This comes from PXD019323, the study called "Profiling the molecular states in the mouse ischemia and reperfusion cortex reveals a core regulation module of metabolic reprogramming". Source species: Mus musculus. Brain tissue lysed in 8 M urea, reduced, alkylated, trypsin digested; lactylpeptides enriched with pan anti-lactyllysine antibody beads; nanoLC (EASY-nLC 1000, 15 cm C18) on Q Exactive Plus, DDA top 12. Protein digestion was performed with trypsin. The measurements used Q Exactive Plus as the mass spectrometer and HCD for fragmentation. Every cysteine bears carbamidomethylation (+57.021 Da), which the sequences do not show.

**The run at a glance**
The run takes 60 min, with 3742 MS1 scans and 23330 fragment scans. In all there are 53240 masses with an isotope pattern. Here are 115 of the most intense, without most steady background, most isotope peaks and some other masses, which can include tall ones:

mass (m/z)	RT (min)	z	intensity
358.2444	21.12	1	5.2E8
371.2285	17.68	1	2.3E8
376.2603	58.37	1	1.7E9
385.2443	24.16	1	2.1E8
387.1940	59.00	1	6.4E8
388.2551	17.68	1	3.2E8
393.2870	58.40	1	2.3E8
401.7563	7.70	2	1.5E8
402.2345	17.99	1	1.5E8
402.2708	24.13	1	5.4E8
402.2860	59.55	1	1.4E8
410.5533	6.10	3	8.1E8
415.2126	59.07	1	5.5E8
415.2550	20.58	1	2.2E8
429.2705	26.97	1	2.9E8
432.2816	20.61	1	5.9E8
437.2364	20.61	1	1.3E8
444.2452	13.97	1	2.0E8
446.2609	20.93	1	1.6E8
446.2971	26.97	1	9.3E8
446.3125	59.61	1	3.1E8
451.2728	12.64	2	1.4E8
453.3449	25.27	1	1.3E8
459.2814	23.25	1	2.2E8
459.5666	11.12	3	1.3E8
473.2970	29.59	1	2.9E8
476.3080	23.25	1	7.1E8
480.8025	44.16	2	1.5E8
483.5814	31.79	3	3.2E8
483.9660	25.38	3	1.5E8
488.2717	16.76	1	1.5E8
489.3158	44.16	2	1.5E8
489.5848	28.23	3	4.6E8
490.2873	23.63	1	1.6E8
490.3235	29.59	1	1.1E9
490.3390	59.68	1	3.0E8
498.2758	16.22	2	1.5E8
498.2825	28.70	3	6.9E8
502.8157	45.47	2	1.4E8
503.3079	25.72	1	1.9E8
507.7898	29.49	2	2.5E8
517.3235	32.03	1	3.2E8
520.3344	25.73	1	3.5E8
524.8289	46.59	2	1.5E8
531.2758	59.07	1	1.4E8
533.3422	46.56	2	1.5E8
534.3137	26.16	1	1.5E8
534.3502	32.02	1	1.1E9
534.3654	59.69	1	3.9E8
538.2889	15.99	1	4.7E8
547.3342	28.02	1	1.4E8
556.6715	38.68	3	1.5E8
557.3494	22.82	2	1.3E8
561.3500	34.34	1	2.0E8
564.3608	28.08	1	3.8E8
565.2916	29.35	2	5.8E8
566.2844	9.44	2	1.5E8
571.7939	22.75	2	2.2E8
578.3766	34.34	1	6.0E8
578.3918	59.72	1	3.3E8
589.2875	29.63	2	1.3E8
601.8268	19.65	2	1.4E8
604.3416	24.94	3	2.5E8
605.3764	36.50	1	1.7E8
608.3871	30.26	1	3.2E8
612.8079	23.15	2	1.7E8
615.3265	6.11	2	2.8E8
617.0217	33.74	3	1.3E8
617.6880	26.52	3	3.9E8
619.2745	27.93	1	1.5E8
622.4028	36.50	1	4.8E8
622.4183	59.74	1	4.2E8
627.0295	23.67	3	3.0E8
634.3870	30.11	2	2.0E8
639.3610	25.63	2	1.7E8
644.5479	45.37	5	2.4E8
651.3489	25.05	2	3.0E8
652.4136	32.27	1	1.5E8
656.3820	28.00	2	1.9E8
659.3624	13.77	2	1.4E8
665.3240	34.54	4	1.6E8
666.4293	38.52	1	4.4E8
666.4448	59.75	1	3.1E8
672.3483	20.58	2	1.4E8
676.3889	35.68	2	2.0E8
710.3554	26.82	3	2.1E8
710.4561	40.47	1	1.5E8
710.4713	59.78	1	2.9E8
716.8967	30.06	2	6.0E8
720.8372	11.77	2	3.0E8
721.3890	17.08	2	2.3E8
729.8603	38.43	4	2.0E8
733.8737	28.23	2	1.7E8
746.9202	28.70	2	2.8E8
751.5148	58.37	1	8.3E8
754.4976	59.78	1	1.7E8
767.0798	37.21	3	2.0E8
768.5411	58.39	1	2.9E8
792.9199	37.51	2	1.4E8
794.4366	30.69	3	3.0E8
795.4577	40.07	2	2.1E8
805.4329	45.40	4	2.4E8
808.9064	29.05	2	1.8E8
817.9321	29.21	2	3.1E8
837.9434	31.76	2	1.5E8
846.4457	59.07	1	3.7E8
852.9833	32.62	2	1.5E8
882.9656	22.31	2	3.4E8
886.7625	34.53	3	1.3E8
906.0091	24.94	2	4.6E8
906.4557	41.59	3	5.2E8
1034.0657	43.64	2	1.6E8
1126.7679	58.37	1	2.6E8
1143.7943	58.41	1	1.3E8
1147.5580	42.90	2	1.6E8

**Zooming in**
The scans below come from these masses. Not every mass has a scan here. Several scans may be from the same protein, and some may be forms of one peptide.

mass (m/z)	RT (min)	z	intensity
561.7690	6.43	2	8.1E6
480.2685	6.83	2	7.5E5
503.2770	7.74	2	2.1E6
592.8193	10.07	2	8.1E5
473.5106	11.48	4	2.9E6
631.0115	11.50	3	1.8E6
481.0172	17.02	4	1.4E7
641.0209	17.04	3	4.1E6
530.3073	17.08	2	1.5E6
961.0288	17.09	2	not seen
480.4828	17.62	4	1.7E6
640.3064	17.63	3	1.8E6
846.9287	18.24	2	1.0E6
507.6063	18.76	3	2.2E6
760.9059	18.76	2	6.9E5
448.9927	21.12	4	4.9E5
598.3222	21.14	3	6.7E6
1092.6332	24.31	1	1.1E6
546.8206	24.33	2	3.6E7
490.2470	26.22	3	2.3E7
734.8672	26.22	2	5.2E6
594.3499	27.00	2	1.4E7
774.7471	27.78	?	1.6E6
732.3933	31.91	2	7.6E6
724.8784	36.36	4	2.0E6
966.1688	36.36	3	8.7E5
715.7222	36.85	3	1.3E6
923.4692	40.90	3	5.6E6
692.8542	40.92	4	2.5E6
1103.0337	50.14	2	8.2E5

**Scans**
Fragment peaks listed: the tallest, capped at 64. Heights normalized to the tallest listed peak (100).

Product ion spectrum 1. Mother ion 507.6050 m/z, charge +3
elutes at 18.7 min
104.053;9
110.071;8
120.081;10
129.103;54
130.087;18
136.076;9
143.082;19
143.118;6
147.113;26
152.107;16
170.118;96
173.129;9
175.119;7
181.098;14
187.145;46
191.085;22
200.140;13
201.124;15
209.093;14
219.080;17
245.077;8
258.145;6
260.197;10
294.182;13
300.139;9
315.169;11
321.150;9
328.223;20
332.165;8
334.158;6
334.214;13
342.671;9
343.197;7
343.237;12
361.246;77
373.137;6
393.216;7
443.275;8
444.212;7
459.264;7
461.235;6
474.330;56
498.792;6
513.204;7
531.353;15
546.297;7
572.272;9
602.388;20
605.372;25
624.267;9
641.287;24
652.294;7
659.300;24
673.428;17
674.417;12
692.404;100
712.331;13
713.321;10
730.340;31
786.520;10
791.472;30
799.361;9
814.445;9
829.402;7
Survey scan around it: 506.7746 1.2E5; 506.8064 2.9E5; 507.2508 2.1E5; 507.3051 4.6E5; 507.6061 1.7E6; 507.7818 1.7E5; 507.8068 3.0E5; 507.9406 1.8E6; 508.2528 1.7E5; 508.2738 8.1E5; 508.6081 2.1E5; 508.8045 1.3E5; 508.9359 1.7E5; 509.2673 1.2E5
Proposed peptide: AKDEQSAVSMLK(+86.04)K
ID confidence: fairly high, 90%
Annotation: 692.404 -> y5, 361.246 -> y2, 474.330 -> y3, 129.103 -> y1-H2O, 730.340 -> b7, 791.472 -> y6, 147.113 -> y1, 605.372 -> y4, 659.300 -> b6, 641.287 -> b6-H2O, 191.085 -> internal SM-CO, 328.223 -> internal LK(+86.04), 130.087 -> y1-NH3, 219.080 -> internal SM, 712.331 -> b7-H2O, 200.140 -> b2, 343.237 -> y2-H2O, 315.169 -> b3, 713.321 -> b7-NH3, 104.053 -> Imm-M, 572.272 -> b5, 321.150 -> b6-H2O 2+, 245.077 -> internal DE, 332.165 -> internal SML, 459.264 -> internal MLK(+86.04), 829.402 -> b8, 546.297 -> internal SMLK(+86.04), 444.212 -> b4, 373.137 -> internal DEQ, 258.145 -> internal SAV

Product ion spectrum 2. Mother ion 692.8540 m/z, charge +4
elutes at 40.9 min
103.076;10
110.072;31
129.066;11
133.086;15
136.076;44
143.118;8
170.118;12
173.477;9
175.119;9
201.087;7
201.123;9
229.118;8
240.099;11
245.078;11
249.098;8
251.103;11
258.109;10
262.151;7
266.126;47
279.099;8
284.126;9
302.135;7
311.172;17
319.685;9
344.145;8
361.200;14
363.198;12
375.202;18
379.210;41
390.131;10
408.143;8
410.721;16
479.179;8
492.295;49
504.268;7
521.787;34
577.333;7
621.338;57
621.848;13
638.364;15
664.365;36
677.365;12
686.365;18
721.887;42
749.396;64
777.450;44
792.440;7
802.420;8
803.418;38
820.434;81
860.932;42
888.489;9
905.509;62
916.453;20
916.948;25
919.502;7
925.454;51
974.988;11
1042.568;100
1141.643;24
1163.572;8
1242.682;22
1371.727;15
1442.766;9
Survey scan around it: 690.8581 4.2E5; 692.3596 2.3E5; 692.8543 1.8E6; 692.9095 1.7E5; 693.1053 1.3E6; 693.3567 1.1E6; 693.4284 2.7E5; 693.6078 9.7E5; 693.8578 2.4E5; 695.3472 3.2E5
Proposed peptide: HQILEQAVEDYAETVHQLSK(+86.04)TSR
ID confidence: fairly high, 90%
Annotation: 1042.568 -> y8, 820.434 -> b7, 749.396 -> b6, 905.509 -> y7, 621.338 -> b5, 925.454 -> y15 2+, 492.295 -> b4, 266.126 -> b2, 777.450 -> y6, 136.076 -> Imm-Y, 860.932 -> y14 2+, 721.887 -> y12 2+, 379.210 -> b3, 803.418 -> y13 2+, 664.365 -> y5, 521.787 -> y8 2+, 110.072 -> Imm-H, 916.948 -> y15-NH3 2+, 1141.643 -> y9, 1242.682 -> y10, 916.453 -> y15-H2O 2+, 375.202 -> b6 2+, 686.365 -> y11 2+, 311.172 -> b5 2+, 410.721 -> b7 2+, 1371.727 -> y11, 361.200 -> b3-H2O, 621.848 -> y10 2+, 363.198 -> y3, 677.365 -> y11-H2O 2+, 251.103 -> internal DY-CO, 240.099 -> internal EQ-H2O, 974.988 -> y16 2+, 245.078 -> internal ED, 390.131 -> internal EDY-H2O, 258.109 -> internal EQ, 888.489 -> y7-NH3, 1442.766 -> y12, 175.119 -> y1, 284.126 -> internal AET-H2O, 201.123 -> internal TV, 408.143 -> internal EDY, 479.179 -> internal EDYA, 229.118 -> internal VE, 279.099 -> internal DY, 344.145 -> internal VED, 1163.572 -> b10, 249.098 -> b2-NH3, 802.420 -> b7-H2O, 792.440 -> a7, 201.087 -> internal AE, 919.502 -> b8, 262.151 -> y2, 577.333 -> y4, 302.135 -> internal AET

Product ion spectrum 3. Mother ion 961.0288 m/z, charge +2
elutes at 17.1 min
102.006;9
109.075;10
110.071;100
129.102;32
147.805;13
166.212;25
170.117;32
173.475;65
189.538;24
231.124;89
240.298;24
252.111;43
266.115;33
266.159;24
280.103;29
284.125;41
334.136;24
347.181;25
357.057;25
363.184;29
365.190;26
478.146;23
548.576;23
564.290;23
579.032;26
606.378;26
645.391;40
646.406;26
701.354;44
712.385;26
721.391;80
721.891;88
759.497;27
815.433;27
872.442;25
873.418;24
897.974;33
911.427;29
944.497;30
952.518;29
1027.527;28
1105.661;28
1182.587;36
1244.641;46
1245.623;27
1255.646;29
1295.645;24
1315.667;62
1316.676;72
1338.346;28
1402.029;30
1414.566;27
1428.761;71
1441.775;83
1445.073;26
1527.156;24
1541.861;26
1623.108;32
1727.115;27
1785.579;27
Proposed peptide: KHNLLASK(+86.04)EIHQFNR
ID confidence: fairly high, 90%
Annotation: 110.071 -> Imm-H, 1316.676 -> y10 isotope, 1428.761 -> y11, 1315.667 -> y10, 1244.641 -> y9, 701.354 -> y5, 952.518 -> p-NH3 2+, 363.184 -> b3-NH3, 606.378 -> b5, 1541.861 -> y12, 266.159 -> b2, 564.290 -> y4

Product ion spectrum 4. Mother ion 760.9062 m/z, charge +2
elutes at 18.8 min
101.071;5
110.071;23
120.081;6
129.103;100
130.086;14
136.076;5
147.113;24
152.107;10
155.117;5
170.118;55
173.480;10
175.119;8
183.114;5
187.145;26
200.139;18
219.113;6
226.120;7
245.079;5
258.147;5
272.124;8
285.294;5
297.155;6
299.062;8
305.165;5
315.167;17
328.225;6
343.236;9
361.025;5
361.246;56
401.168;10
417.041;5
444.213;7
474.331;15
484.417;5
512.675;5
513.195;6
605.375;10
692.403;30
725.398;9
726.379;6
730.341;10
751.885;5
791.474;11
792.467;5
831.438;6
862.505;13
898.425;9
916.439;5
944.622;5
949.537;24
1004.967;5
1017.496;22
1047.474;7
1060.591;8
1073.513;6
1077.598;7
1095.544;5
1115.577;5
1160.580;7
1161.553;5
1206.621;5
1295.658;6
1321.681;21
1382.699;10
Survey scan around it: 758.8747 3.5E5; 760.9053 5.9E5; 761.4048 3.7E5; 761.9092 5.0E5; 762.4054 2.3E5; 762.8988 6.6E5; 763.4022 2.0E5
Same neutral mass as scan 1, in a different charge state and at about the same time. Recurring here: scan 1's b4, b7, y1, y2, y3, y4, y5 and y6.
Proposed peptide: AKDEQSAVSMLK(+86.04)K
ID confidence: fairly high, 90%
Annotation: 129.103 -> y1-H2O, 361.246 -> y2, 692.403 -> y5, 949.537 -> y8, 147.113 -> y1, 1321.681 -> y11, 200.139 -> b2, 315.167 -> b3, 474.331 -> y3, 130.086 -> y1-NH3, 862.505 -> y7, 791.474 -> y6, 730.341 -> b7, 605.375 -> y4, 898.425 -> b9-H2O, 725.398 -> y12 2+, 343.236 -> y2-H2O, 1060.591 -> y9-NH3, 444.213 -> b4, 1047.474 -> b10, 1077.598 -> y9, 1160.580 -> b11, 328.225 -> internal LK(+86.04), 297.155 -> b3-H2O, 751.885 -> p-H2O 2+, 245.079 -> internal DE, 916.439 -> b9, 101.071 -> Imm-Q, 1206.621 -> y10, 258.147 -> internal SAV, 183.114 -> b2-NH3

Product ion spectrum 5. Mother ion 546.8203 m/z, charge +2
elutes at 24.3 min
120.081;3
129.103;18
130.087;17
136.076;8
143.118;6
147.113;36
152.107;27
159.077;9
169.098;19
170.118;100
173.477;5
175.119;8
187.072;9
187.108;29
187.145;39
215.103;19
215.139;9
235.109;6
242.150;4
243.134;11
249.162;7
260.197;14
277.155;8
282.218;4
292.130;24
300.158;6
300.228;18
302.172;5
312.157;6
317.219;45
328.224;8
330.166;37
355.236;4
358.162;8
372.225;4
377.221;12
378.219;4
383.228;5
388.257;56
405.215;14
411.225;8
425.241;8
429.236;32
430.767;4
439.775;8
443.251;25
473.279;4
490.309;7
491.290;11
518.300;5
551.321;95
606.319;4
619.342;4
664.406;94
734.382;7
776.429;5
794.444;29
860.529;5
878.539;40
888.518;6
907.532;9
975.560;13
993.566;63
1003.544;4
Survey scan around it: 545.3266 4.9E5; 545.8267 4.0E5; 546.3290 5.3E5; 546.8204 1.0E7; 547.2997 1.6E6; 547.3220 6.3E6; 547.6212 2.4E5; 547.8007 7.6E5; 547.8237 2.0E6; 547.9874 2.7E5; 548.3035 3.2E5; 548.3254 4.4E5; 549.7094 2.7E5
Proposed peptide: VDK(+86.04)LYAGLK
ID confidence: fairly high, 90%
Annotation: 551.321 -> y5, 664.406 -> y6, 993.566 -> y8, 388.257 -> y4, 317.219 -> y3, 878.539 -> y7, 330.166 -> internal DK(+86.04), 147.113 -> y1, 429.236 -> b3, 187.108 -> a2, 443.251 -> internal DK(+86.04)L, 292.130 -> internal YAG, 215.103 -> b2, 300.228 -> internal K(+86.04)L-CO, 129.103 -> y1-H2O, 130.087 -> y1-NH3, 260.197 -> y2, 405.215 -> internal LYAG, 975.560 -> y8-H2O, 491.290 -> internal K(+86.04)LY, 277.155 -> internal LY, 439.775 -> y7 2+, 136.076 -> Imm-Y, 411.225 -> b3-H2O, 328.224 -> internal K(+86.04)L, 249.162 -> internal LY-CO, 235.109 -> internal YA, 776.429 -> b6, 302.172 -> internal DK(+86.04)-CO, 242.150 -> internal AGL, 606.319 -> internal DK(+86.04)LY

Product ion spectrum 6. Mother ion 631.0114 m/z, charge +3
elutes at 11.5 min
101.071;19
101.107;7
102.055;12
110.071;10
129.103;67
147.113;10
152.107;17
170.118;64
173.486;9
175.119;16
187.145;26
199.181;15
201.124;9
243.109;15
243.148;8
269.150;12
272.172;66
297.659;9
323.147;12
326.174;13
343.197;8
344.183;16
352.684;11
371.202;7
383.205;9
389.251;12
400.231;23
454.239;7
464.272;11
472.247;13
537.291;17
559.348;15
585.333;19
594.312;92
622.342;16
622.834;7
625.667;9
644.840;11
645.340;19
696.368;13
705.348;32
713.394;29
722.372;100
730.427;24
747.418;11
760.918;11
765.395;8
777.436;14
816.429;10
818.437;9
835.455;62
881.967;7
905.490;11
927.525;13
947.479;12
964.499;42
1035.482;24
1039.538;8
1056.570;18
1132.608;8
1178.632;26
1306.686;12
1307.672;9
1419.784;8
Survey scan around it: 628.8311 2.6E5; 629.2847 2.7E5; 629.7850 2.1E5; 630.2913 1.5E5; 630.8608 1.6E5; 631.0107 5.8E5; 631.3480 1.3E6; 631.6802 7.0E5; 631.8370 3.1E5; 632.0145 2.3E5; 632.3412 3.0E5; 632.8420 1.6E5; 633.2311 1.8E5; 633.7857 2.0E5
Proposed peptide: KNQTLQK(+86.04)EIQGHQPR
ID confidence: fairly high, 90%
Annotation: 722.372 -> y6, 594.312 -> y5, 272.172 -> y2, 835.455 -> y7, 964.499 -> y8, 705.348 -> y6-NH3, 713.394 -> b6, 1178.632 -> y9, 400.231 -> y3, 101.071 -> Imm-Q, 645.340 -> y10-NH3 2+, 585.333 -> b5, 1056.570 -> b8, 537.291 -> y4, 344.183 -> internal K(+86.04)E, 175.119 -> y1, 243.109 -> internal NQ, 696.368 -> b6-NH3, 472.247 -> b4, 326.174 -> internal K(+86.04)E-H2O, 927.525 -> b7, 102.055 -> Imm-E, 269.150 -> y4 2+, 323.147 -> internal QGH, 947.479 -> y8-NH3, 1306.686 -> y10, 644.840 -> y10-H2O 2+, 760.918 -> y12 2+, 464.272 -> b7 2+, 110.071 -> Imm-H, 816.429 -> y13-NH3 2+, 297.659 -> y5 2+, 383.205 -> y3-NH3, 818.437 -> y7-NH3, 1419.784 -> y11, 1039.538 -> b8-NH3, 343.197 -> internal QK(+86.04), 243.148 -> b2, 101.107 -> a1, 881.967 -> y14 2+, 454.239 -> b4-H2O, 371.202 -> b3

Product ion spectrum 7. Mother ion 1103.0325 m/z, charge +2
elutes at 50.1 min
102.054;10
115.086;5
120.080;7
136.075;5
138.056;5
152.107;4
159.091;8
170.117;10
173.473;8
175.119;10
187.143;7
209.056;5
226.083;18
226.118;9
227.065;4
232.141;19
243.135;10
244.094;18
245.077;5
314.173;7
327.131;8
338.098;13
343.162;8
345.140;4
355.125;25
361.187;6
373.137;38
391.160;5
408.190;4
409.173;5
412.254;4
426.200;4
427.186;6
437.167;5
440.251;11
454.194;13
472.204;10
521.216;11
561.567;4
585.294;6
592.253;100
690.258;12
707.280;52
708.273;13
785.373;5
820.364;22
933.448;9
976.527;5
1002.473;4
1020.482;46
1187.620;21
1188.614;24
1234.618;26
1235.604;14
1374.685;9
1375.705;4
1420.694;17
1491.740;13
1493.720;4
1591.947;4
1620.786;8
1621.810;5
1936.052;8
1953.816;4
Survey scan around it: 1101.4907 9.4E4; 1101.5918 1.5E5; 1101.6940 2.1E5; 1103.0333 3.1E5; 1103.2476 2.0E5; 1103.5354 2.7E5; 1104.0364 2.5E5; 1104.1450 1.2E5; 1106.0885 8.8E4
Proposed peptide: ENEVLEAWK(+86.04)SLLDACEGR
ID confidence: fairly high, 90%
Annotation: 592.253 -> y5, 707.280 -> y6, 1020.482 -> y9, 373.137 -> b3, 1234.618 -> y10, 355.125 -> b3-H2O, 820.364 -> y7, 232.141 -> y2, 244.094 -> b2, 226.083 -> b2-H2O, 1420.694 -> y11, 1491.740 -> y12, 454.194 -> b4-H2O, 690.258 -> y6-NH3, 521.216 -> y4, 243.135 -> internal LE, 102.054 -> a1, 472.204 -> b4, 175.119 -> y1, 933.448 -> y8, 343.162 -> internal NEV, 159.091 -> Imm-W, 1620.786 -> y13, 314.173 -> internal LEA, 585.294 -> b5, 361.187 -> y3, 785.373 -> b7, 345.140 -> a3, 1002.473 -> y9-H2O, 227.065 -> b2-NH3

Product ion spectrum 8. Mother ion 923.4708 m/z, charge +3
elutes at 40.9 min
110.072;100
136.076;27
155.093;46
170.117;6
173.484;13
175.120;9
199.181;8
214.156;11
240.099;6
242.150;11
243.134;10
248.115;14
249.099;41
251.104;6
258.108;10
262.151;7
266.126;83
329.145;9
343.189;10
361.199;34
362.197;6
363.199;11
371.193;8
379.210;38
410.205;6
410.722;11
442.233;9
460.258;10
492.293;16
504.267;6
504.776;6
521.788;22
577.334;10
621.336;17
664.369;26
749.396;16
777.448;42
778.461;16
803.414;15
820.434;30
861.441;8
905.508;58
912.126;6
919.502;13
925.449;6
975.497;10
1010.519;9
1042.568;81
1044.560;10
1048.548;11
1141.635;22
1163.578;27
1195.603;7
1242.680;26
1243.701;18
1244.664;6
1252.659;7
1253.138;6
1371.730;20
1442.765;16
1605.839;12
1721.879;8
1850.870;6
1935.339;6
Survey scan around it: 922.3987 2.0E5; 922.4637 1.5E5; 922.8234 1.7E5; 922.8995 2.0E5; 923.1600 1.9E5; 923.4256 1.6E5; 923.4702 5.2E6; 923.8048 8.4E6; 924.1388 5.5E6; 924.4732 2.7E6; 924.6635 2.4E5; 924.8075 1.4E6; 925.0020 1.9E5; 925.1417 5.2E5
The same neutral mass as scan 2, in a different charge state and at about the same time. Recurring here: scan 2's y8, y8 2+, y9, y10, y11, y12, y13 2+ and y15 2+.
Proposed peptide: HQILEQAVEDYAETVHQLSK(+86.04)TSR
ID confidence: fairly high, 90%
Annotation: 110.072 -> Imm-H, 266.126 -> b2, 1042.568 -> y8, 905.508 -> y7, 777.448 -> y6, 249.099 -> b2-NH3, 379.210 -> b3, 361.199 -> b3-H2O, 820.434 -> b7, 136.076 -> Imm-Y, 1163.578 -> b10, 664.369 -> y5, 1242.680 -> y10, 521.788 -> y8 2+, 1141.635 -> y9, 1371.730 -> y11, 621.336 -> b5, 492.293 -> b4, 749.396 -> b6, 1442.765 -> y12, 803.414 -> y13 2+, 248.115 -> b2-H2O, 919.502 -> b8, 1605.839 -> y13, 214.156 -> internal QI-CO, 242.150 -> internal QI, 1048.548 -> b9, 363.199 -> y3, 410.722 -> b7 2+, 243.134 -> internal LE, 577.334 -> y4, 460.258 -> b8 2+, 258.108 -> internal EQ, 442.233 -> internal LEQA, 1010.519 -> y17 2+, 175.120 -> y1, 329.145 -> internal EQA, 371.193 -> internal LEQ, 262.151 -> y2, 1195.603 -> y20 2+, 925.449 -> y15 2+, 240.099 -> internal EQ-H2O

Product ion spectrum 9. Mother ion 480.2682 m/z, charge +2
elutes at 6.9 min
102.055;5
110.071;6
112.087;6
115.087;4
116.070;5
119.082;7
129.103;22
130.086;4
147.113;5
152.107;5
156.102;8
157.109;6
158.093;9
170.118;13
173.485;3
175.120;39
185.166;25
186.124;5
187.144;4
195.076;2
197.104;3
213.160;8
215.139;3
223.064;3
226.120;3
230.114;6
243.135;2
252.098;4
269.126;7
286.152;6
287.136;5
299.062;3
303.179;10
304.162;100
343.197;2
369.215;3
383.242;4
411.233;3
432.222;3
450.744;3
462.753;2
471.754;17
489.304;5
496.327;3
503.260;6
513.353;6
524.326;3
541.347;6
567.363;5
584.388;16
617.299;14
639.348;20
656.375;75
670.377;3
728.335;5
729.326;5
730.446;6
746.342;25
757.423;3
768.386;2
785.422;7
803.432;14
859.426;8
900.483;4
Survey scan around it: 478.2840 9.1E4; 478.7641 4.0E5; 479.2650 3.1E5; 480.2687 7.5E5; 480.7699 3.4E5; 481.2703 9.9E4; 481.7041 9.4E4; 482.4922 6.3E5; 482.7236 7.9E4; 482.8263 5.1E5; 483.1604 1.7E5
Proposed peptide: RGK(+86.04)LDER
ID confidence: fairly high, 90%
Annotation: 304.162 -> y2, 656.375 -> b5, 175.120 -> y1, 639.348 -> b5-NH3, 471.754 -> p-NH3 2+, 803.432 -> y6, 158.093 -> y1-NH3, 785.422 -> b6, 112.087 -> Imm-R-NH3, 157.109 -> y1-H2O, 286.152 -> y2-H2O, 513.353 -> a4, 541.347 -> b4, 287.136 -> y2-NH3, 102.055 -> Imm-E, 197.104 -> b2-NH3, 757.423 -> a6, 524.326 -> b4-NH3, 411.233 -> b3-NH3, 768.386 -> b6-NH3

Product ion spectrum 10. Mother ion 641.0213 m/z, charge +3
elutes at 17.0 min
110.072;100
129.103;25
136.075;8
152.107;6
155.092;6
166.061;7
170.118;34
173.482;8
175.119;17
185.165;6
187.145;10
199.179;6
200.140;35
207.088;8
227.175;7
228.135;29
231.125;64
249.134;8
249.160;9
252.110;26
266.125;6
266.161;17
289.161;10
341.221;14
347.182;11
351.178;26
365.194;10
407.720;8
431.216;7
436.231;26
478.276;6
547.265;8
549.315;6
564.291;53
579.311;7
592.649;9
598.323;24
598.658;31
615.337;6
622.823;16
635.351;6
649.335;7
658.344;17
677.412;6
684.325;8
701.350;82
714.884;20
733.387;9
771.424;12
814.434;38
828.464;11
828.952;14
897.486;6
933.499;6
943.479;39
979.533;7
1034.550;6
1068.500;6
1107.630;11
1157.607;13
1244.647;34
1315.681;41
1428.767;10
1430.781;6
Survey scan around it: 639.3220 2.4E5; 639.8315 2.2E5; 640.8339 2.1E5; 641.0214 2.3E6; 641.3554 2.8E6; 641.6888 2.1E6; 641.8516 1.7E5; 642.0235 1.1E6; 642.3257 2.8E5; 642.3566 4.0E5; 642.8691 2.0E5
Same neutral mass as scan 3, in a different charge state and at about the same time. Shared peaks include scan 3's b2, y4, y5, y9, y10 and y11.
Proposed peptide: KHNLLASK(+86.04)EIHQFNR
ID confidence: fairly high, 90%
Annotation: 110.072 -> Imm-H, 701.350 -> y5, 564.291 -> y4, 1315.681 -> y10, 943.479 -> y7, 814.434 -> y6, 200.140 -> internal NL-CO, 1244.647 -> y9, 598.658 -> y14 3+ isotope, 228.135 -> internal NL, 436.231 -> y3, 351.178 -> y5 2+, 252.110 -> internal HN, 598.323 -> y14 3+, 714.884 -> y11 2+, 266.161 -> b2, 658.344 -> y10 2+, 175.119 -> y1, 622.823 -> y9 2+, 341.221 -> internal NLL, 1157.607 -> y8, 771.424 -> y12 2+, 1107.630 -> b9, 365.194 -> internal HNL, 289.161 -> y2, 1428.767 -> y11, 547.265 -> y4-NH3, 249.134 -> b2-NH3, 407.720 -> y6 2+, 684.325 -> y5-NH3, 579.311 -> y8 2+, 431.216 -> internal SK(+86.04)E, 649.335 -> y10-H2O 2+, 227.175 -> internal LL, 677.412 -> b6, 478.276 -> internal HNLL, 266.125 -> internal HQ, 199.179 -> internal LL-CO, 635.351 -> p-NH3 3+

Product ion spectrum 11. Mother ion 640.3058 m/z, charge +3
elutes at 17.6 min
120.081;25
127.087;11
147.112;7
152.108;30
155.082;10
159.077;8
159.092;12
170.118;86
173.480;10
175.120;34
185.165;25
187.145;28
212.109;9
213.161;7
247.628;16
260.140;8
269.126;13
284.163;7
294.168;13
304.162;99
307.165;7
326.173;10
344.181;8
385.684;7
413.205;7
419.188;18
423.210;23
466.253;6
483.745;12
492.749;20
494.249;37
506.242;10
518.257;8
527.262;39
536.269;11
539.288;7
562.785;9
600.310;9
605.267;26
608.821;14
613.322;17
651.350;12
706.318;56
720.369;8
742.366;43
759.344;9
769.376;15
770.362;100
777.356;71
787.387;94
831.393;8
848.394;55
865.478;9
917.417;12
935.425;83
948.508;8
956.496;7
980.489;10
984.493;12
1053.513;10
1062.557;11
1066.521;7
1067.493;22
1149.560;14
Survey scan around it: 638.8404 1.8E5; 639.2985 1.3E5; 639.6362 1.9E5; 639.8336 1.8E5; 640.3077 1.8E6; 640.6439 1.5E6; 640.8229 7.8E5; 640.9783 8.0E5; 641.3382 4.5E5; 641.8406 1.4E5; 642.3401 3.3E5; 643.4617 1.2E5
Proposed peptide: RHEAFEK(+86.04)SAATWDER
ID confidence: fairly high, 90%
Annotation: 770.362 -> b6, 304.162 -> y2, 935.425 -> y8, 777.356 -> y6, 706.318 -> y5, 848.394 -> y7, 742.366 -> a6, 527.262 -> b8-H2O 2+, 494.249 -> b4, 175.120 -> y1, 605.267 -> y4, 120.081 -> Imm-F, 423.210 -> b3, 492.749 -> b7 2+, 419.188 -> y3, 247.628 -> b4 2+, 1149.560 -> y9, 294.168 -> b2, 984.493 -> b7, 483.745 -> b7-H2O 2+, 917.417 -> y8-H2O, 159.092 -> Imm-W, 536.269 -> b8 2+, 1053.513 -> b8-H2O, 326.173 -> internal EK(+86.04)-H2O, 212.109 -> b3 2+, 562.785 -> b9-H2O 2+, 759.344 -> y6-H2O, 344.181 -> internal EK(+86.04), 159.077 -> internal SA, 956.496 -> a7, 385.684 -> b6 2+, 466.253 -> a4

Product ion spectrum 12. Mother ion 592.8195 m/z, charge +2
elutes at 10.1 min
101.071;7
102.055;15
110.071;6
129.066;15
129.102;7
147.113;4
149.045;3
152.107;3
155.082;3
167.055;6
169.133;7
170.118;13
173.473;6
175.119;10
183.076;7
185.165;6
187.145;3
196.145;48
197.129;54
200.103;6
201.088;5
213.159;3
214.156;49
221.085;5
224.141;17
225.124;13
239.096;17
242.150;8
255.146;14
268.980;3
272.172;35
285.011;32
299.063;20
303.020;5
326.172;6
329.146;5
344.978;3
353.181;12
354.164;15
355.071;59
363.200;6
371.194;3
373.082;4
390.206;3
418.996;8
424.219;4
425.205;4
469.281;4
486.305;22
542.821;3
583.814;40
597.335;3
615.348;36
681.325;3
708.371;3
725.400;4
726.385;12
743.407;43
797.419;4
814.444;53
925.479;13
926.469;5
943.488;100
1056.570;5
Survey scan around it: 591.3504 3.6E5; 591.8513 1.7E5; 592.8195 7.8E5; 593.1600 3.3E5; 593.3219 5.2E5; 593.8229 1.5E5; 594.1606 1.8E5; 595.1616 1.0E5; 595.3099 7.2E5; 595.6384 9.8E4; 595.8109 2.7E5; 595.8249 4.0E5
Proposed peptide: QIEAQEK(+86.04)PR
ID confidence: fairly high, 90%
Annotation: 943.488 -> y7, 814.444 -> y6, 214.156 -> a2, 743.407 -> y5, 583.814 -> p-H2O 2+, 615.348 -> y4, 272.172 -> y2, 486.305 -> y3, 224.141 -> b2-H2O, 354.164 -> b3-NH3, 102.055 -> Imm-E, 255.146 -> y2-NH3, 925.479 -> y7-H2O, 225.124 -> b2-NH3, 726.385 -> y5-NH3, 353.181 -> b3-H2O, 175.119 -> y1, 242.150 -> b2, 101.071 -> a1, 183.076 -> internal EA-H2O, 363.200 -> y5-H2O 2+, 200.103 -> internal AQ, 926.469 -> y7-NH3, 201.088 -> internal EA, 329.146 -> internal EAQ, 1056.570 -> y8, 425.205 -> b4-NH3, 424.219 -> b4-H2O, 797.419 -> y6-NH3, 725.400 -> y5-H2O, 469.281 -> y3-NH3, 681.325 -> b6-H2O, 371.194 -> b3, 597.335 -> y4-H2O

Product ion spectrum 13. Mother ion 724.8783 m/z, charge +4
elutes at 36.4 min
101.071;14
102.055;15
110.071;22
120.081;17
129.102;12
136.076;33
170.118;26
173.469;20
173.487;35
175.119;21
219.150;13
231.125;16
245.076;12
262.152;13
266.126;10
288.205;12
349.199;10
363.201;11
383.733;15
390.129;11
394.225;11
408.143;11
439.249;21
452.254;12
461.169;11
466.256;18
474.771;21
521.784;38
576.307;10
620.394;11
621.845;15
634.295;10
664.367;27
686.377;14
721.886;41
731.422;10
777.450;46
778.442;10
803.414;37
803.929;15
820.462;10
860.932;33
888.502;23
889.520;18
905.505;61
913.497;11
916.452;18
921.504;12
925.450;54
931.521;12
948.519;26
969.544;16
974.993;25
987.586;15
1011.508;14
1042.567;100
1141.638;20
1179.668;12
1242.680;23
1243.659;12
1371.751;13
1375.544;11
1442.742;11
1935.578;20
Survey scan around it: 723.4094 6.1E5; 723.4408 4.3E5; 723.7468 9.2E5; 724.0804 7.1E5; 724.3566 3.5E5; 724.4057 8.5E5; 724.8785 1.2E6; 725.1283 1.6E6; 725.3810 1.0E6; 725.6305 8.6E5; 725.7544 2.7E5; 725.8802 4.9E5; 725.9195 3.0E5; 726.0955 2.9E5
Compared with scan 8, this peptide measures about 128.09 Da heavier. Recurring here: scan 8's y7, y8, y8 2+, y9, y10, y12, y13 2+ and y15 2+. Moved by the same mass, divided by the ion's charge: that scan's b2 to 394.225 (b3 here), b4 to 620.394 (b5 here), b7 to 948.519 (b8 here), b7 2+ to 474.771 (b8 2+ here).
Proposed peptide: KHQILEQAVEDYAETVHQLSK(+86.04)TSR
ID confidence: fairly high, 85%
Annotation: 1042.567 -> y8, 905.505 -> y7, 925.450 -> y15 2+, 777.450 -> y6, 721.886 -> y12 2+, 521.784 -> y8 2+, 803.414 -> y13 2+, 860.932 -> y14 2+, 136.076 -> Imm-Y, 664.367 -> y5, 948.519 -> b8, 974.993 -> y16 2+, 1242.680 -> y10, 110.071 -> Imm-H, 175.119 -> y1, 439.249 -> b7 2+, 474.771 -> b8 2+, 1141.638 -> y9, 916.452 -> y15-H2O 2+, 466.256 -> b8-NH3 2+, 102.055 -> Imm-E, 621.845 -> y10 2+, 686.377 -> y11 2+, 101.071 -> Imm-Q, 262.152 -> y2, 245.076 -> internal ED, 394.225 -> b3, 390.129 -> internal EDY-H2O, 408.143 -> internal EDY, 363.201 -> y3, 1442.742 -> y12, 620.394 -> b5, 731.422 -> b6-H2O, 266.126 -> internal HQ

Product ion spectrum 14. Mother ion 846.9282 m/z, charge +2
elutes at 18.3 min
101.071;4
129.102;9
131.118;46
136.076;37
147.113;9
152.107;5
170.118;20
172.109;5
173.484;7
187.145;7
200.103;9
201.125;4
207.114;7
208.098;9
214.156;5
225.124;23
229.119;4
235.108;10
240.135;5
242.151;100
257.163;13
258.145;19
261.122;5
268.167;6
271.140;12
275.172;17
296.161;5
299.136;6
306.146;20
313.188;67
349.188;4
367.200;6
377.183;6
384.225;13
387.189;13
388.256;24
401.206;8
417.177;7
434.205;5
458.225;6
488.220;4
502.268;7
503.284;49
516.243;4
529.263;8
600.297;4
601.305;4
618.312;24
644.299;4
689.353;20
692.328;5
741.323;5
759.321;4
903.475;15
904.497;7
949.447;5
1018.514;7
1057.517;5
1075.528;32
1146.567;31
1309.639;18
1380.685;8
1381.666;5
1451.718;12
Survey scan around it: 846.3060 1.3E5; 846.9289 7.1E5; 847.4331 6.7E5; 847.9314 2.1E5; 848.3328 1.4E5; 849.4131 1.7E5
Proposed peptide: LQAAYAGDK(+86.04)ADDIQK
ID confidence: fairly high, 90%
Annotation: 242.151 -> b2, 313.188 -> b3, 503.284 -> y4, 136.076 -> Imm-Y, 1146.567 -> y10, 388.256 -> y3, 618.312 -> y5, 225.124 -> b2-NH3, 689.353 -> y6, 306.146 -> internal AAY, 258.145 -> y2-NH3, 1309.639 -> y11, 275.172 -> y2, 903.475 -> y7, 384.225 -> b4, 257.163 -> y2-H2O, 387.189 -> internal GDK(+86.04), 271.140 -> internal QAA, 1451.718 -> y13, 235.108 -> internal AY, 147.113 -> y1, 200.103 -> internal QA, 129.102 -> y1-H2O, 401.206 -> internal DK(+86.04)A, 1018.514 -> y8, 207.114 -> internal AY-CO, 367.200 -> b4-NH3, 458.225 -> internal AGDK(+86.04), 377.183 -> internal AAYA, 296.161 -> b3-NH3, 172.109 -> internal QA-CO, 434.205 -> internal QAAY, 214.156 -> a2, 601.305 -> b6-NH3, 644.299 -> b12-H2O 2+, 101.071 -> Imm-Q, 229.119 -> internal DI, 600.297 -> y5-H2O, 201.125 -> internal DI-CO

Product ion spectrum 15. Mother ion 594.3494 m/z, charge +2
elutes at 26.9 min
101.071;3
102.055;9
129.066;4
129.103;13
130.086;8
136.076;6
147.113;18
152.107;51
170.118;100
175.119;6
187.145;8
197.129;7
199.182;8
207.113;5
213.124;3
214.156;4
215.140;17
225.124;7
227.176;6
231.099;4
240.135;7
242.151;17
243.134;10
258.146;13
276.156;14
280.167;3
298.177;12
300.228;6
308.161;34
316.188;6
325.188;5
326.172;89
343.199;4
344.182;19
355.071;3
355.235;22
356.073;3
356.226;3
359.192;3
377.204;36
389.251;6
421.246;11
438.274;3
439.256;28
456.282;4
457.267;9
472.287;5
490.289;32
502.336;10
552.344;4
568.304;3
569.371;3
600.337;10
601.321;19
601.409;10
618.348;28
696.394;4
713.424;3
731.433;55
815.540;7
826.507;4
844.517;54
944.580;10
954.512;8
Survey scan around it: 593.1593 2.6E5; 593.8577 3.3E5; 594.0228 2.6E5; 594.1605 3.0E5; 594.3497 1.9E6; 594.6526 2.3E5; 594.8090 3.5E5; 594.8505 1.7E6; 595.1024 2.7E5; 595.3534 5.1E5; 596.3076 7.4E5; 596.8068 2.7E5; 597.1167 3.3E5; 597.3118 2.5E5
Proposed peptide: EK(+86.04)LLQLTEK
ID confidence: fairly high, 90%
Annotation: 326.172 -> b2-H2O, 731.433 -> y6, 844.517 -> y7, 377.204 -> y3, 490.289 -> y4, 439.256 -> b3-H2O, 618.348 -> y5, 355.235 -> internal LLQ, 344.182 -> b2, 601.321 -> y5-NH3, 147.113 -> y1, 242.151 -> internal LQ, 215.140 -> internal LT, 276.156 -> y2, 129.103 -> y1-H2O, 258.146 -> y2-H2O, 600.337 -> y5-H2O, 457.267 -> b3, 102.055 -> a1, 187.145 -> internal LT-CO, 199.182 -> internal LL-CO, 130.086 -> y1-NH3, 197.129 -> internal LT-H2O, 227.176 -> internal LL, 316.188 -> a2, 325.188 -> internal QLT-H2O, 343.199 -> internal QLT, 456.282 -> internal LQLT, 231.099 -> internal TE, 214.156 -> internal LQ-CO, 552.344 -> b4-H2O, 826.507 -> y7-H2O, 359.192 -> y3-H2O, 101.071 -> Imm-Q, 569.371 -> internal K(+86.04)LLQ, 713.424 -> y6-H2O

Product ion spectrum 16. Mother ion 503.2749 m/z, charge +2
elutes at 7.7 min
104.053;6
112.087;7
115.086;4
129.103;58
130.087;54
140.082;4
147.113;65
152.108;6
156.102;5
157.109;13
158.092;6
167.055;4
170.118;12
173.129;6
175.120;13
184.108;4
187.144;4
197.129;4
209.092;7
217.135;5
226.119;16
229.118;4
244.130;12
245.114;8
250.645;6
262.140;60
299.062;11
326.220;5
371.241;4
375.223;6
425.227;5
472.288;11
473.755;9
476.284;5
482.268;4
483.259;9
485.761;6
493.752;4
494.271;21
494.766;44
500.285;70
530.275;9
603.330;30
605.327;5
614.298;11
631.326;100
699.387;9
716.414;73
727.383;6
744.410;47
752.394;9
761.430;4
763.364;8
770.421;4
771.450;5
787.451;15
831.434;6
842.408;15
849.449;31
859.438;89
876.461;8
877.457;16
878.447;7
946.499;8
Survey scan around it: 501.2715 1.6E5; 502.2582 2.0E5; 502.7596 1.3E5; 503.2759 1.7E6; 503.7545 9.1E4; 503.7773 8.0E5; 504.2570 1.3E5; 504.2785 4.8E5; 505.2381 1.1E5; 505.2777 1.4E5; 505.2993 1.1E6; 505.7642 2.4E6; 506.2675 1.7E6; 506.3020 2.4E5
Proposed peptide: RK(+86.04)EMIDK
ID confidence: fairly high, 90%
Annotation: 631.326 -> b4, 859.438 -> b6, 716.414 -> a5, 500.285 -> b3, 147.113 -> y1, 262.140 -> y2, 129.103 -> y1-H2O, 130.087 -> y1-NH3, 744.410 -> b5, 494.766 -> p-NH3 2+, 849.449 -> y6, 603.330 -> a4, 494.271 -> p-H2O 2+, 842.408 -> b6-NH3, 244.130 -> y2-H2O, 614.298 -> b4-NH3, 472.288 -> a3, 483.259 -> b3-NH3, 245.114 -> y2-NH3, 112.087 -> Imm-R-NH3, 375.223 -> y3, 104.053 -> Imm-M, 831.434 -> y6-H2O, 727.383 -> b5-NH3, 425.227 -> y6 2+, 229.118 -> internal ID, 371.241 -> b2

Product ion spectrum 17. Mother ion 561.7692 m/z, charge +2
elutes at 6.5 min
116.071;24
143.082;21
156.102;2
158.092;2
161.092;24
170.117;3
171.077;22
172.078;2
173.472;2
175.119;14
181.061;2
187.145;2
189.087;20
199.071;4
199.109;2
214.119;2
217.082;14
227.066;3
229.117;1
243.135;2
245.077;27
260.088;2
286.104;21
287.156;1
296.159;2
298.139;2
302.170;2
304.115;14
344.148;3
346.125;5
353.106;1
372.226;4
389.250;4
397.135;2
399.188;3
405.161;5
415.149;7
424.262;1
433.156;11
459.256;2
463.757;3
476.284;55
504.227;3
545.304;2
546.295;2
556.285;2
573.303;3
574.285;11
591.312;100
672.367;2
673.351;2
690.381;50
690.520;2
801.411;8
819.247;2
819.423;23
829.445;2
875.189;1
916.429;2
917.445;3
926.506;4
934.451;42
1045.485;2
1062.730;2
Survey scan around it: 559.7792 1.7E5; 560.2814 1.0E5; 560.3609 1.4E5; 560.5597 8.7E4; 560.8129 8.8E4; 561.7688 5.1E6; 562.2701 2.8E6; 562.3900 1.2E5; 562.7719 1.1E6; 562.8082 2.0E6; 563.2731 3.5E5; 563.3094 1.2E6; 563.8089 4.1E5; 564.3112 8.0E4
Proposed peptide: STDEVDSK(+86.04)R
ID confidence: fairly high, 90%
Annotation: 591.312 -> y4, 476.284 -> y3, 690.381 -> y5, 934.451 -> y7, 245.077 -> internal DE, 161.092 -> a2, 819.423 -> y6, 171.077 -> b2-H2O, 286.104 -> b3-H2O, 189.087 -> b2, 304.115 -> b3, 217.082 -> internal TD, 175.119 -> y1, 433.156 -> b4, 574.285 -> y4-NH3, 801.411 -> y6-H2O, 415.149 -> b4-H2O, 405.161 -> a4, 346.125 -> internal TDE, 389.250 -> y2, 199.071 -> internal TD-H2O, 372.226 -> y2-NH3, 227.066 -> internal DE-H2O, 344.148 -> internal DEV, 573.303 -> y4-H2O, 302.170 -> internal SK(+86.04), 672.367 -> y5-H2O, 673.351 -> y5-NH3, 459.256 -> y3-NH3, 158.092 -> y1-NH3, 296.159 -> y4 2+, 229.117 -> internal EV, 287.156 -> y4-H2O 2+

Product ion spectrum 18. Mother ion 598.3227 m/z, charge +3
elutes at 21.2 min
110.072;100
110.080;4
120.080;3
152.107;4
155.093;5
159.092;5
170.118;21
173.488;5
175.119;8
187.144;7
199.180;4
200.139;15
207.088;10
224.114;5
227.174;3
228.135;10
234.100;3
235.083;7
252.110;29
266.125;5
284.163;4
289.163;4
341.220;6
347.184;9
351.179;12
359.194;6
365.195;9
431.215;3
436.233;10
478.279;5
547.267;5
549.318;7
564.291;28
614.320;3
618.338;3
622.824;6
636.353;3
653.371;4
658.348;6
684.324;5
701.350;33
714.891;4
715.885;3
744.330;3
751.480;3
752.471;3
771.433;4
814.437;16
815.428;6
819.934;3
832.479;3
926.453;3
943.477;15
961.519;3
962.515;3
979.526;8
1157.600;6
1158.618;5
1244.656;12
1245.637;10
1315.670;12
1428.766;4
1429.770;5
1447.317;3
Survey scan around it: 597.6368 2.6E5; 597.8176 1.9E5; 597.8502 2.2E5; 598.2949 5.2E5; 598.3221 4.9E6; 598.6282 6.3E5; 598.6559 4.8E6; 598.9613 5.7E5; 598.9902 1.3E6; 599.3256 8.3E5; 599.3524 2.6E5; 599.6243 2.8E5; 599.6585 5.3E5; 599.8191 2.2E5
Compared with scan 10, the neutral mass is about 128.10 Da lighter. The peaks in common include scan 10's y8, y9, y9 2+, y10, y10 2+, y11, y11 2+ and y12 2+. Shifted by that mass: scan 10's b6 to 549.318 (b5 here), b9 to 979.526 (b8 here).
Proposed peptide: HNLLASK(+86.04)EIHQFNR
ID confidence: fairly high, 90%
Annotation: 110.072 -> Imm-H, 701.350 -> y5, 252.110 -> b2, 564.291 -> y4, 814.437 -> y6, 943.477 -> y7, 200.139 -> internal NL-CO, 1315.670 -> y10, 351.179 -> y5 2+, 1244.656 -> y9, 228.135 -> internal NL, 436.233 -> y3, 365.195 -> b3, 347.184 -> b3-H2O, 979.526 -> b8, 175.119 -> y1, 549.318 -> b5, 235.083 -> b2-NH3, 341.220 -> internal NLL, 658.348 -> y10 2+, 1157.600 -> y8, 622.824 -> y9 2+, 684.324 -> y5-NH3, 478.279 -> b4, 1429.770 -> y11 isotope, 266.125 -> internal HQ, 224.114 -> a2, 547.267 -> y4-NH3, 1428.766 -> y11, 714.891 -> y11 2+, 199.180 -> internal LL-CO, 771.433 -> y12 2+, 289.163 -> y2, 227.174 -> internal LL, 636.353 -> b6, 618.338 -> b6-H2O, 819.934 -> y13-NH3 2+, 614.320 -> y9-NH3 2+, 431.215 -> internal SK(+86.04)E, 962.515 -> b8-NH3, 120.080 -> Imm-F, 832.479 -> b7-H2O, 234.100 -> b2-H2O, 961.519 -> b8-H2O, 926.453 -> y7-NH3

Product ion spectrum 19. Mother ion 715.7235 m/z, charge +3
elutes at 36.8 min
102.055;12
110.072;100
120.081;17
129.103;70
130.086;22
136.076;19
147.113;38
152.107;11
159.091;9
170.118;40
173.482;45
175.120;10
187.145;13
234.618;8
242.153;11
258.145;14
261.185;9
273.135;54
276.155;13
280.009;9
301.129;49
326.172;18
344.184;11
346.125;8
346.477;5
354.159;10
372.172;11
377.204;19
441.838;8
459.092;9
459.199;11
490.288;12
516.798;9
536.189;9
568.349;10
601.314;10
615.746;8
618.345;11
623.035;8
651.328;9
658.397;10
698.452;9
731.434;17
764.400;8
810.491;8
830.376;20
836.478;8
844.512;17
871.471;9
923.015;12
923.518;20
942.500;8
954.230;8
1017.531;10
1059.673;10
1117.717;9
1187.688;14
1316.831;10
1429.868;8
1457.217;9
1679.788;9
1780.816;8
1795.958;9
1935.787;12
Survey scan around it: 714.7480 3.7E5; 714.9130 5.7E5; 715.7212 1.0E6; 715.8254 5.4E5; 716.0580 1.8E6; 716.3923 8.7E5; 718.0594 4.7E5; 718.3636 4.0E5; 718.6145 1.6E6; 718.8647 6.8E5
Against scan 15, the neutral mass is about 957.46 Da heavier. Shared peaks include scan 15's y1, y2, y3, y4, y5, y6 and y7.
Proposed peptide: HYASEEIKEK(+86.04)LLQLTEK
ID confidence: fairly high, 85%
Annotation: 110.072 -> Imm-H, 129.103 -> y1-H2O, 273.135 -> a2, 301.129 -> b2, 147.113 -> y1, 130.086 -> y1-NH3, 830.376 -> b7, 923.518 -> y15 2+ isotope, 136.076 -> Imm-Y, 377.204 -> y3, 326.172 -> internal EK(+86.04)-H2O, 731.434 -> y6, 844.512 -> y7, 258.145 -> y2-H2O, 1187.688 -> y9, 276.155 -> y2, 923.015 -> y15 2+, 490.288 -> y4, 102.055 -> Imm-E, 372.172 -> b3, 344.184 -> internal EK(+86.04), 459.199 -> b4, 618.345 -> y5, 354.159 -> b3-H2O, 601.314 -> y5-NH3, 658.397 -> y10 2+, 651.328 -> b10 2+, 346.125 -> internal SEE, 764.400 -> b12 2+

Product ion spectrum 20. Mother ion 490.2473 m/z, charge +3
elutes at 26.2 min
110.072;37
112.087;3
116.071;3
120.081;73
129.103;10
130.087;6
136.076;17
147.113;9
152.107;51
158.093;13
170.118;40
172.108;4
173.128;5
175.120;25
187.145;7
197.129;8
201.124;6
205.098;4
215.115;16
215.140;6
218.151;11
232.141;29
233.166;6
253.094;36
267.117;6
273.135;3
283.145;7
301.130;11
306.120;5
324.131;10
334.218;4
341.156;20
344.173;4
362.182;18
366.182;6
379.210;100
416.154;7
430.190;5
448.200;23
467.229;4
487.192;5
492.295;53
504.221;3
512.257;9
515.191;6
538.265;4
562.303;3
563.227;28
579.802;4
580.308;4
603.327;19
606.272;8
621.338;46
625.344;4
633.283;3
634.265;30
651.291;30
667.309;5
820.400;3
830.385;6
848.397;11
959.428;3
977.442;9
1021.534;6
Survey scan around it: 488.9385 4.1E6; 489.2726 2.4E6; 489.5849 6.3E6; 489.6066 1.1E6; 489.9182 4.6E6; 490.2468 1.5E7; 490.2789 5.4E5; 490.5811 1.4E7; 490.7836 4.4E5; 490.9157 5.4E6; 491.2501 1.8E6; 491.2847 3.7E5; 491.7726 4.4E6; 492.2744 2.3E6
Proposed peptide: FYHDAK(+86.04)EIFGR
ID confidence: fairly high, 90%
Annotation: 379.210 -> y3, 120.081 -> Imm-F, 492.295 -> y4, 621.338 -> y5, 110.072 -> Imm-H, 253.094 -> internal HD, 634.265 -> b5, 232.141 -> y2, 563.227 -> b4, 175.120 -> y1, 448.200 -> b3, 603.327 -> y5-H2O, 362.182 -> y3-NH3, 136.076 -> Imm-Y, 215.115 -> y2-NH3, 158.093 -> y1-NH3, 848.397 -> b6, 301.130 -> internal YH, 324.131 -> internal HDA, 977.442 -> b7, 606.272 -> a5, 283.145 -> a2, 830.385 -> b6-H2O, 1021.534 -> y8, 430.190 -> b3-H2O, 580.308 -> y9 2+ isotope, 205.098 -> internal FG, 579.802 -> y9 2+, 538.265 -> internal HDAK(+86.04), 273.135 -> internal YH-CO, 820.400 -> a6, 959.428 -> b7-H2O, 112.087 -> Imm-R-NH3

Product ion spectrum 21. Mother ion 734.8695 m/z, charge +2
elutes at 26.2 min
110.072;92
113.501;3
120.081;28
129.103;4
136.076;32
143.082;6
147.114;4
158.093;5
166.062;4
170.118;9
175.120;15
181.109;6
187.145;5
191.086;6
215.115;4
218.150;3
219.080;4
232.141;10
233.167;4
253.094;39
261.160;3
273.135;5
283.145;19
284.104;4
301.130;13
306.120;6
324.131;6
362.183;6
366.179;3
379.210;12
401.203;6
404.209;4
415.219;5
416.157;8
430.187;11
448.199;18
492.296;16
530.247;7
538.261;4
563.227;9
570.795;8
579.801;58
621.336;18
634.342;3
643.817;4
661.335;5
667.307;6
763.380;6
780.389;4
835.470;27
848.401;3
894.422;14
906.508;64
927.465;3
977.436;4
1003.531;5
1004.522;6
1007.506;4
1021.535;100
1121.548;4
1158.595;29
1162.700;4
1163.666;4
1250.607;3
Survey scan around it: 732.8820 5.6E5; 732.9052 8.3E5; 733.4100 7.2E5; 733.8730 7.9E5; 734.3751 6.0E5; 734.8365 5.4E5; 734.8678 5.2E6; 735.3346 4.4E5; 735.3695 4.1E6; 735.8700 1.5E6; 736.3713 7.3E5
The same neutral mass as scan 20, in a different charge state and at about the same time. Shared peaks include that scan's b7, y1, y2, y3, y4, y5, y8 and y9 2+.
Proposed peptide: FYHDAK(+86.04)EIFGR
ID confidence: fairly high, 90%
Annotation: 1021.535 -> y8, 110.072 -> Imm-H, 906.508 -> y7, 579.801 -> y9 2+, 253.094 -> internal HD, 136.076 -> Imm-Y, 1158.595 -> y9, 120.081 -> Imm-F, 835.470 -> y6, 283.145 -> a2, 621.336 -> y5, 448.199 -> b3, 492.296 -> y4, 175.120 -> y1, 301.130 -> internal YH, 379.210 -> y3, 430.187 -> b3-H2O, 232.141 -> y2, 563.227 -> b4, 570.795 -> y9-H2O 2+, 416.157 -> internal YHD, 530.247 -> internal DAK(+86.04)E, 401.203 -> internal DAK(+86.04), 362.183 -> y3-NH3, 324.131 -> internal HDA, 273.135 -> internal YH-CO, 661.335 -> y10 2+, 1003.531 -> y8-H2O, 415.219 -> internal AK(+86.04)E, 158.093 -> y1-NH3, 233.167 -> internal IF-CO, 538.261 -> internal HDAK(+86.04), 977.436 -> b7, 215.115 -> y2-NH3, 261.160 -> internal IF, 848.401 -> b6

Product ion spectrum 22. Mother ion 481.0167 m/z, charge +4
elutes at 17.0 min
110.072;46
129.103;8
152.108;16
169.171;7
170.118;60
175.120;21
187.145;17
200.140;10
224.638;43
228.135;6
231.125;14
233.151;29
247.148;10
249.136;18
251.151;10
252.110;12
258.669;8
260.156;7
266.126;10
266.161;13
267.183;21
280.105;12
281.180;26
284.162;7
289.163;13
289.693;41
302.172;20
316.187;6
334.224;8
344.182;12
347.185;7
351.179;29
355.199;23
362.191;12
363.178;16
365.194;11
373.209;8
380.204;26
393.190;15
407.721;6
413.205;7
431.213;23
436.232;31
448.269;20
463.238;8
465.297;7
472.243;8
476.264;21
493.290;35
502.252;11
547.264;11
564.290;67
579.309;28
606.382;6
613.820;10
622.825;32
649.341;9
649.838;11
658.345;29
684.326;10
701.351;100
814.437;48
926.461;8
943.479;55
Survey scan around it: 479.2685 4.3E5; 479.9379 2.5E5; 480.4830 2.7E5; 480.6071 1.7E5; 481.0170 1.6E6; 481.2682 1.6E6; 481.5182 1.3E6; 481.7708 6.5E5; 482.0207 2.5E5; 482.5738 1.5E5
The same neutral mass as scan 10, at another charge and at about the same time. The peaks in common include that scan's y5, y5 2+, y6, y6 2+, y7, y8 2+, y9 2+ and y10 2+.
Proposed peptide: KHNLLASK(+86.04)EIHQFNR
ID confidence: fairly high, 90%
Annotation: 701.351 -> y5, 564.290 -> y4, 943.479 -> y7, 814.437 -> y6, 110.072 -> Imm-H, 493.290 -> b4, 622.825 -> y9 2+, 436.232 -> y3, 658.345 -> y10 2+, 351.179 -> y5 2+, 579.309 -> y8 2+, 380.204 -> b3, 431.213 -> internal SK(+86.04)E, 355.199 -> internal ASK(+86.04)-H2O, 175.120 -> y1, 476.264 -> b4-NH3, 302.172 -> internal SK(+86.04), 249.136 -> b2-NH3, 363.178 -> b3-NH3, 289.163 -> y2, 266.161 -> b2, 252.110 -> internal HN, 344.182 -> internal K(+86.04)E, 362.191 -> b3-H2O, 502.252 -> internal ASK(+86.04)E, 365.194 -> internal HNL, 547.264 -> y4-NH3, 649.838 -> y10-H2O 2+ isotope, 684.326 -> y5-NH3, 200.140 -> internal NL-CO, 613.820 -> y9-H2O 2+, 266.126 -> internal HQ, 251.151 -> internal IH, 247.148 -> b4 2+, 649.341 -> y10-H2O 2+, 373.209 -> internal ASK(+86.04), 463.238 -> y7-H2O 2+, 472.243 -> y7 2+, 465.297 -> a4, 284.162 -> internal SK(+86.04)-H2O, 413.205 -> internal SK(+86.04)E-H2O, 316.187 -> internal K(+86.04)E-CO, 407.721 -> y6 2+, 228.135 -> internal NL

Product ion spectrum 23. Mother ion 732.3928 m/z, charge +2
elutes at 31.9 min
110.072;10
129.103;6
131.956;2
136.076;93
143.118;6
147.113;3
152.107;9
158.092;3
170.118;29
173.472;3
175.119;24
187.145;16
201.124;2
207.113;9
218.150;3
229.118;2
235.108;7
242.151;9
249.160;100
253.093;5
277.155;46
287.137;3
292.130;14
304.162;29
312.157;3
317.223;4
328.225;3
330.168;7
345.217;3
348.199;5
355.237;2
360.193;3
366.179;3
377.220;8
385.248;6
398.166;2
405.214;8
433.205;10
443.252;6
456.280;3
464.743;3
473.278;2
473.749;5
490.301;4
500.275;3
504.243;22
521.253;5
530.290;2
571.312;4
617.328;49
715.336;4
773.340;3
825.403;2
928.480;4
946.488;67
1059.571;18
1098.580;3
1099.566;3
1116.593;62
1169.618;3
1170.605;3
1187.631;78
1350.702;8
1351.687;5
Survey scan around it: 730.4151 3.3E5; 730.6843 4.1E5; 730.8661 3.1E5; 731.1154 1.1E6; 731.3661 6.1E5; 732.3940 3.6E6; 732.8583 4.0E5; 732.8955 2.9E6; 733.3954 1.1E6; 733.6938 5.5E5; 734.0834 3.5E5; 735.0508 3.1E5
Proposed peptide: LYAGLK(+86.04)DLAEER
ID confidence: fairly high, 90%
Annotation: 249.160 -> a2, 136.076 -> Imm-Y, 1187.631 -> y10, 946.488 -> y7, 1116.593 -> y9, 617.328 -> y5, 277.155 -> b2, 304.162 -> y2, 175.119 -> y1, 504.243 -> y4, 1059.571 -> y8, 292.130 -> internal YAG, 433.205 -> y3, 242.151 -> internal AGL, 207.113 -> internal YA-CO, 1350.702 -> y11, 377.220 -> a4, 405.214 -> b4, 330.168 -> internal K(+86.04)D, 235.108 -> internal YA, 443.252 -> internal LK(+86.04)D, 385.248 -> internal GLK(+86.04), 473.749 -> y7 2+, 928.480 -> y7-H2O, 287.137 -> y2-NH3, 1098.580 -> y9-H2O, 456.280 -> internal AGLK(+86.04), 1170.605 -> y10-NH3, 1169.618 -> y10-H2O, 1099.566 -> y9-NH3, 464.743 -> y7-H2O 2+, 158.092 -> y1-NH3, 500.275 -> internal GLK(+86.04)D, 328.225 -> internal LK(+86.04), 201.124 -> internal DL-CO, 229.118 -> internal DL, 530.290 -> y8 2+

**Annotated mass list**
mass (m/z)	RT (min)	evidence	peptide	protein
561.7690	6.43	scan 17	STDEVDSK(+86.04)R	Sptbn1
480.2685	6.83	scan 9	RGK(+86.04)LDER	Sptbn1
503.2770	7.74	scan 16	RK(+86.04)EMIDK	Sptbn1
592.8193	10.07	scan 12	QIEAQEK(+86.04)PR	Sptbn1
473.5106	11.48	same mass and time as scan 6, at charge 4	KNQTLQK(+86.04)EIQGHQPR	Sptbn1
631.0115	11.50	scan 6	KNQTLQK(+86.04)EIQGHQPR	Sptbn1
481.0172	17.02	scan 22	KHNLLASK(+86.04)EIHQFNR	Sptbn1
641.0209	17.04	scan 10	KHNLLASK(+86.04)EIHQFNR	Sptbn1
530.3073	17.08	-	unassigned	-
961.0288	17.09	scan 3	KHNLLASK(+86.04)EIHQFNR	Sptbn1
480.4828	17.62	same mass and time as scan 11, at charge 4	RHEAFEK(+86.04)SAATWDER	Sptbn1
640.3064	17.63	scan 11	RHEAFEK(+86.04)SAATWDER	Sptbn1
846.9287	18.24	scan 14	LQAAYAGDK(+86.04)ADDIQK	Sptbn1
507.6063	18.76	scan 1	AKDEQSAVSMLK(+86.04)K	Sptbn1
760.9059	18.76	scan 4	AKDEQSAVSMLK(+86.04)K	Sptbn1
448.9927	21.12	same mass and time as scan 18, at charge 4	HNLLASK(+86.04)EIHQFNR	Sptbn1
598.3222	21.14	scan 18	HNLLASK(+86.04)EIHQFNR	Sptbn1
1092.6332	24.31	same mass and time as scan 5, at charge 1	VDK(+86.04)LYAGLK	Sptbn1
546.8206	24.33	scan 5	VDK(+86.04)LYAGLK	Sptbn1
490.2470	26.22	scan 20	FYHDAK(+86.04)EIFGR	Sptbn1
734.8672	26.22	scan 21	FYHDAK(+86.04)EIFGR	Sptbn1
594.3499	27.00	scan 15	EK(+86.04)LLQLTEK	Sptbn1
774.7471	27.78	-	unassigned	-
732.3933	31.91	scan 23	LYAGLK(+86.04)DLAEER	Sptbn1
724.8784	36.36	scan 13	KHQILEQAVEDYAETVHQLSK(+86.04)TSR	Sptbn1
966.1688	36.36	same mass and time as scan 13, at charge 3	KHQILEQAVEDYAETVHQLSK(+86.04)TSR	Sptbn1
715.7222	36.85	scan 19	HYASEEIKEK(+86.04)LLQLTEK	Sptbn1
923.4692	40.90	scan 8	HQILEQAVEDYAETVHQLSK(+86.04)TSR	Sptbn1
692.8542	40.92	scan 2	HQILEQAVEDYAETVHQLSK(+86.04)TSR	Sptbn1
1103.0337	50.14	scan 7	ENEVLEAWK(+86.04)SLLDACEGR	Sptbn1

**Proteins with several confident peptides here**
- Scans 1, 2, 3, 4, 5, 6, 7, 8, 9, 10, 11, 12, 13, 14, 15, 16, 17, 18, 19, 20, 21, 22 and 23: 18 peptides of Spectrin beta chain, non-erythrocytic 1 (Sptbn1, Q62261). These scans cover residues 1452-1460, 1478-1492, 1526-1540, 1621-1656, 1676-1697, 1810-1820, 1870-1884, 1886-1903, 1933-1941, 1982-2005 and 2058-2072 of its 2363 residues.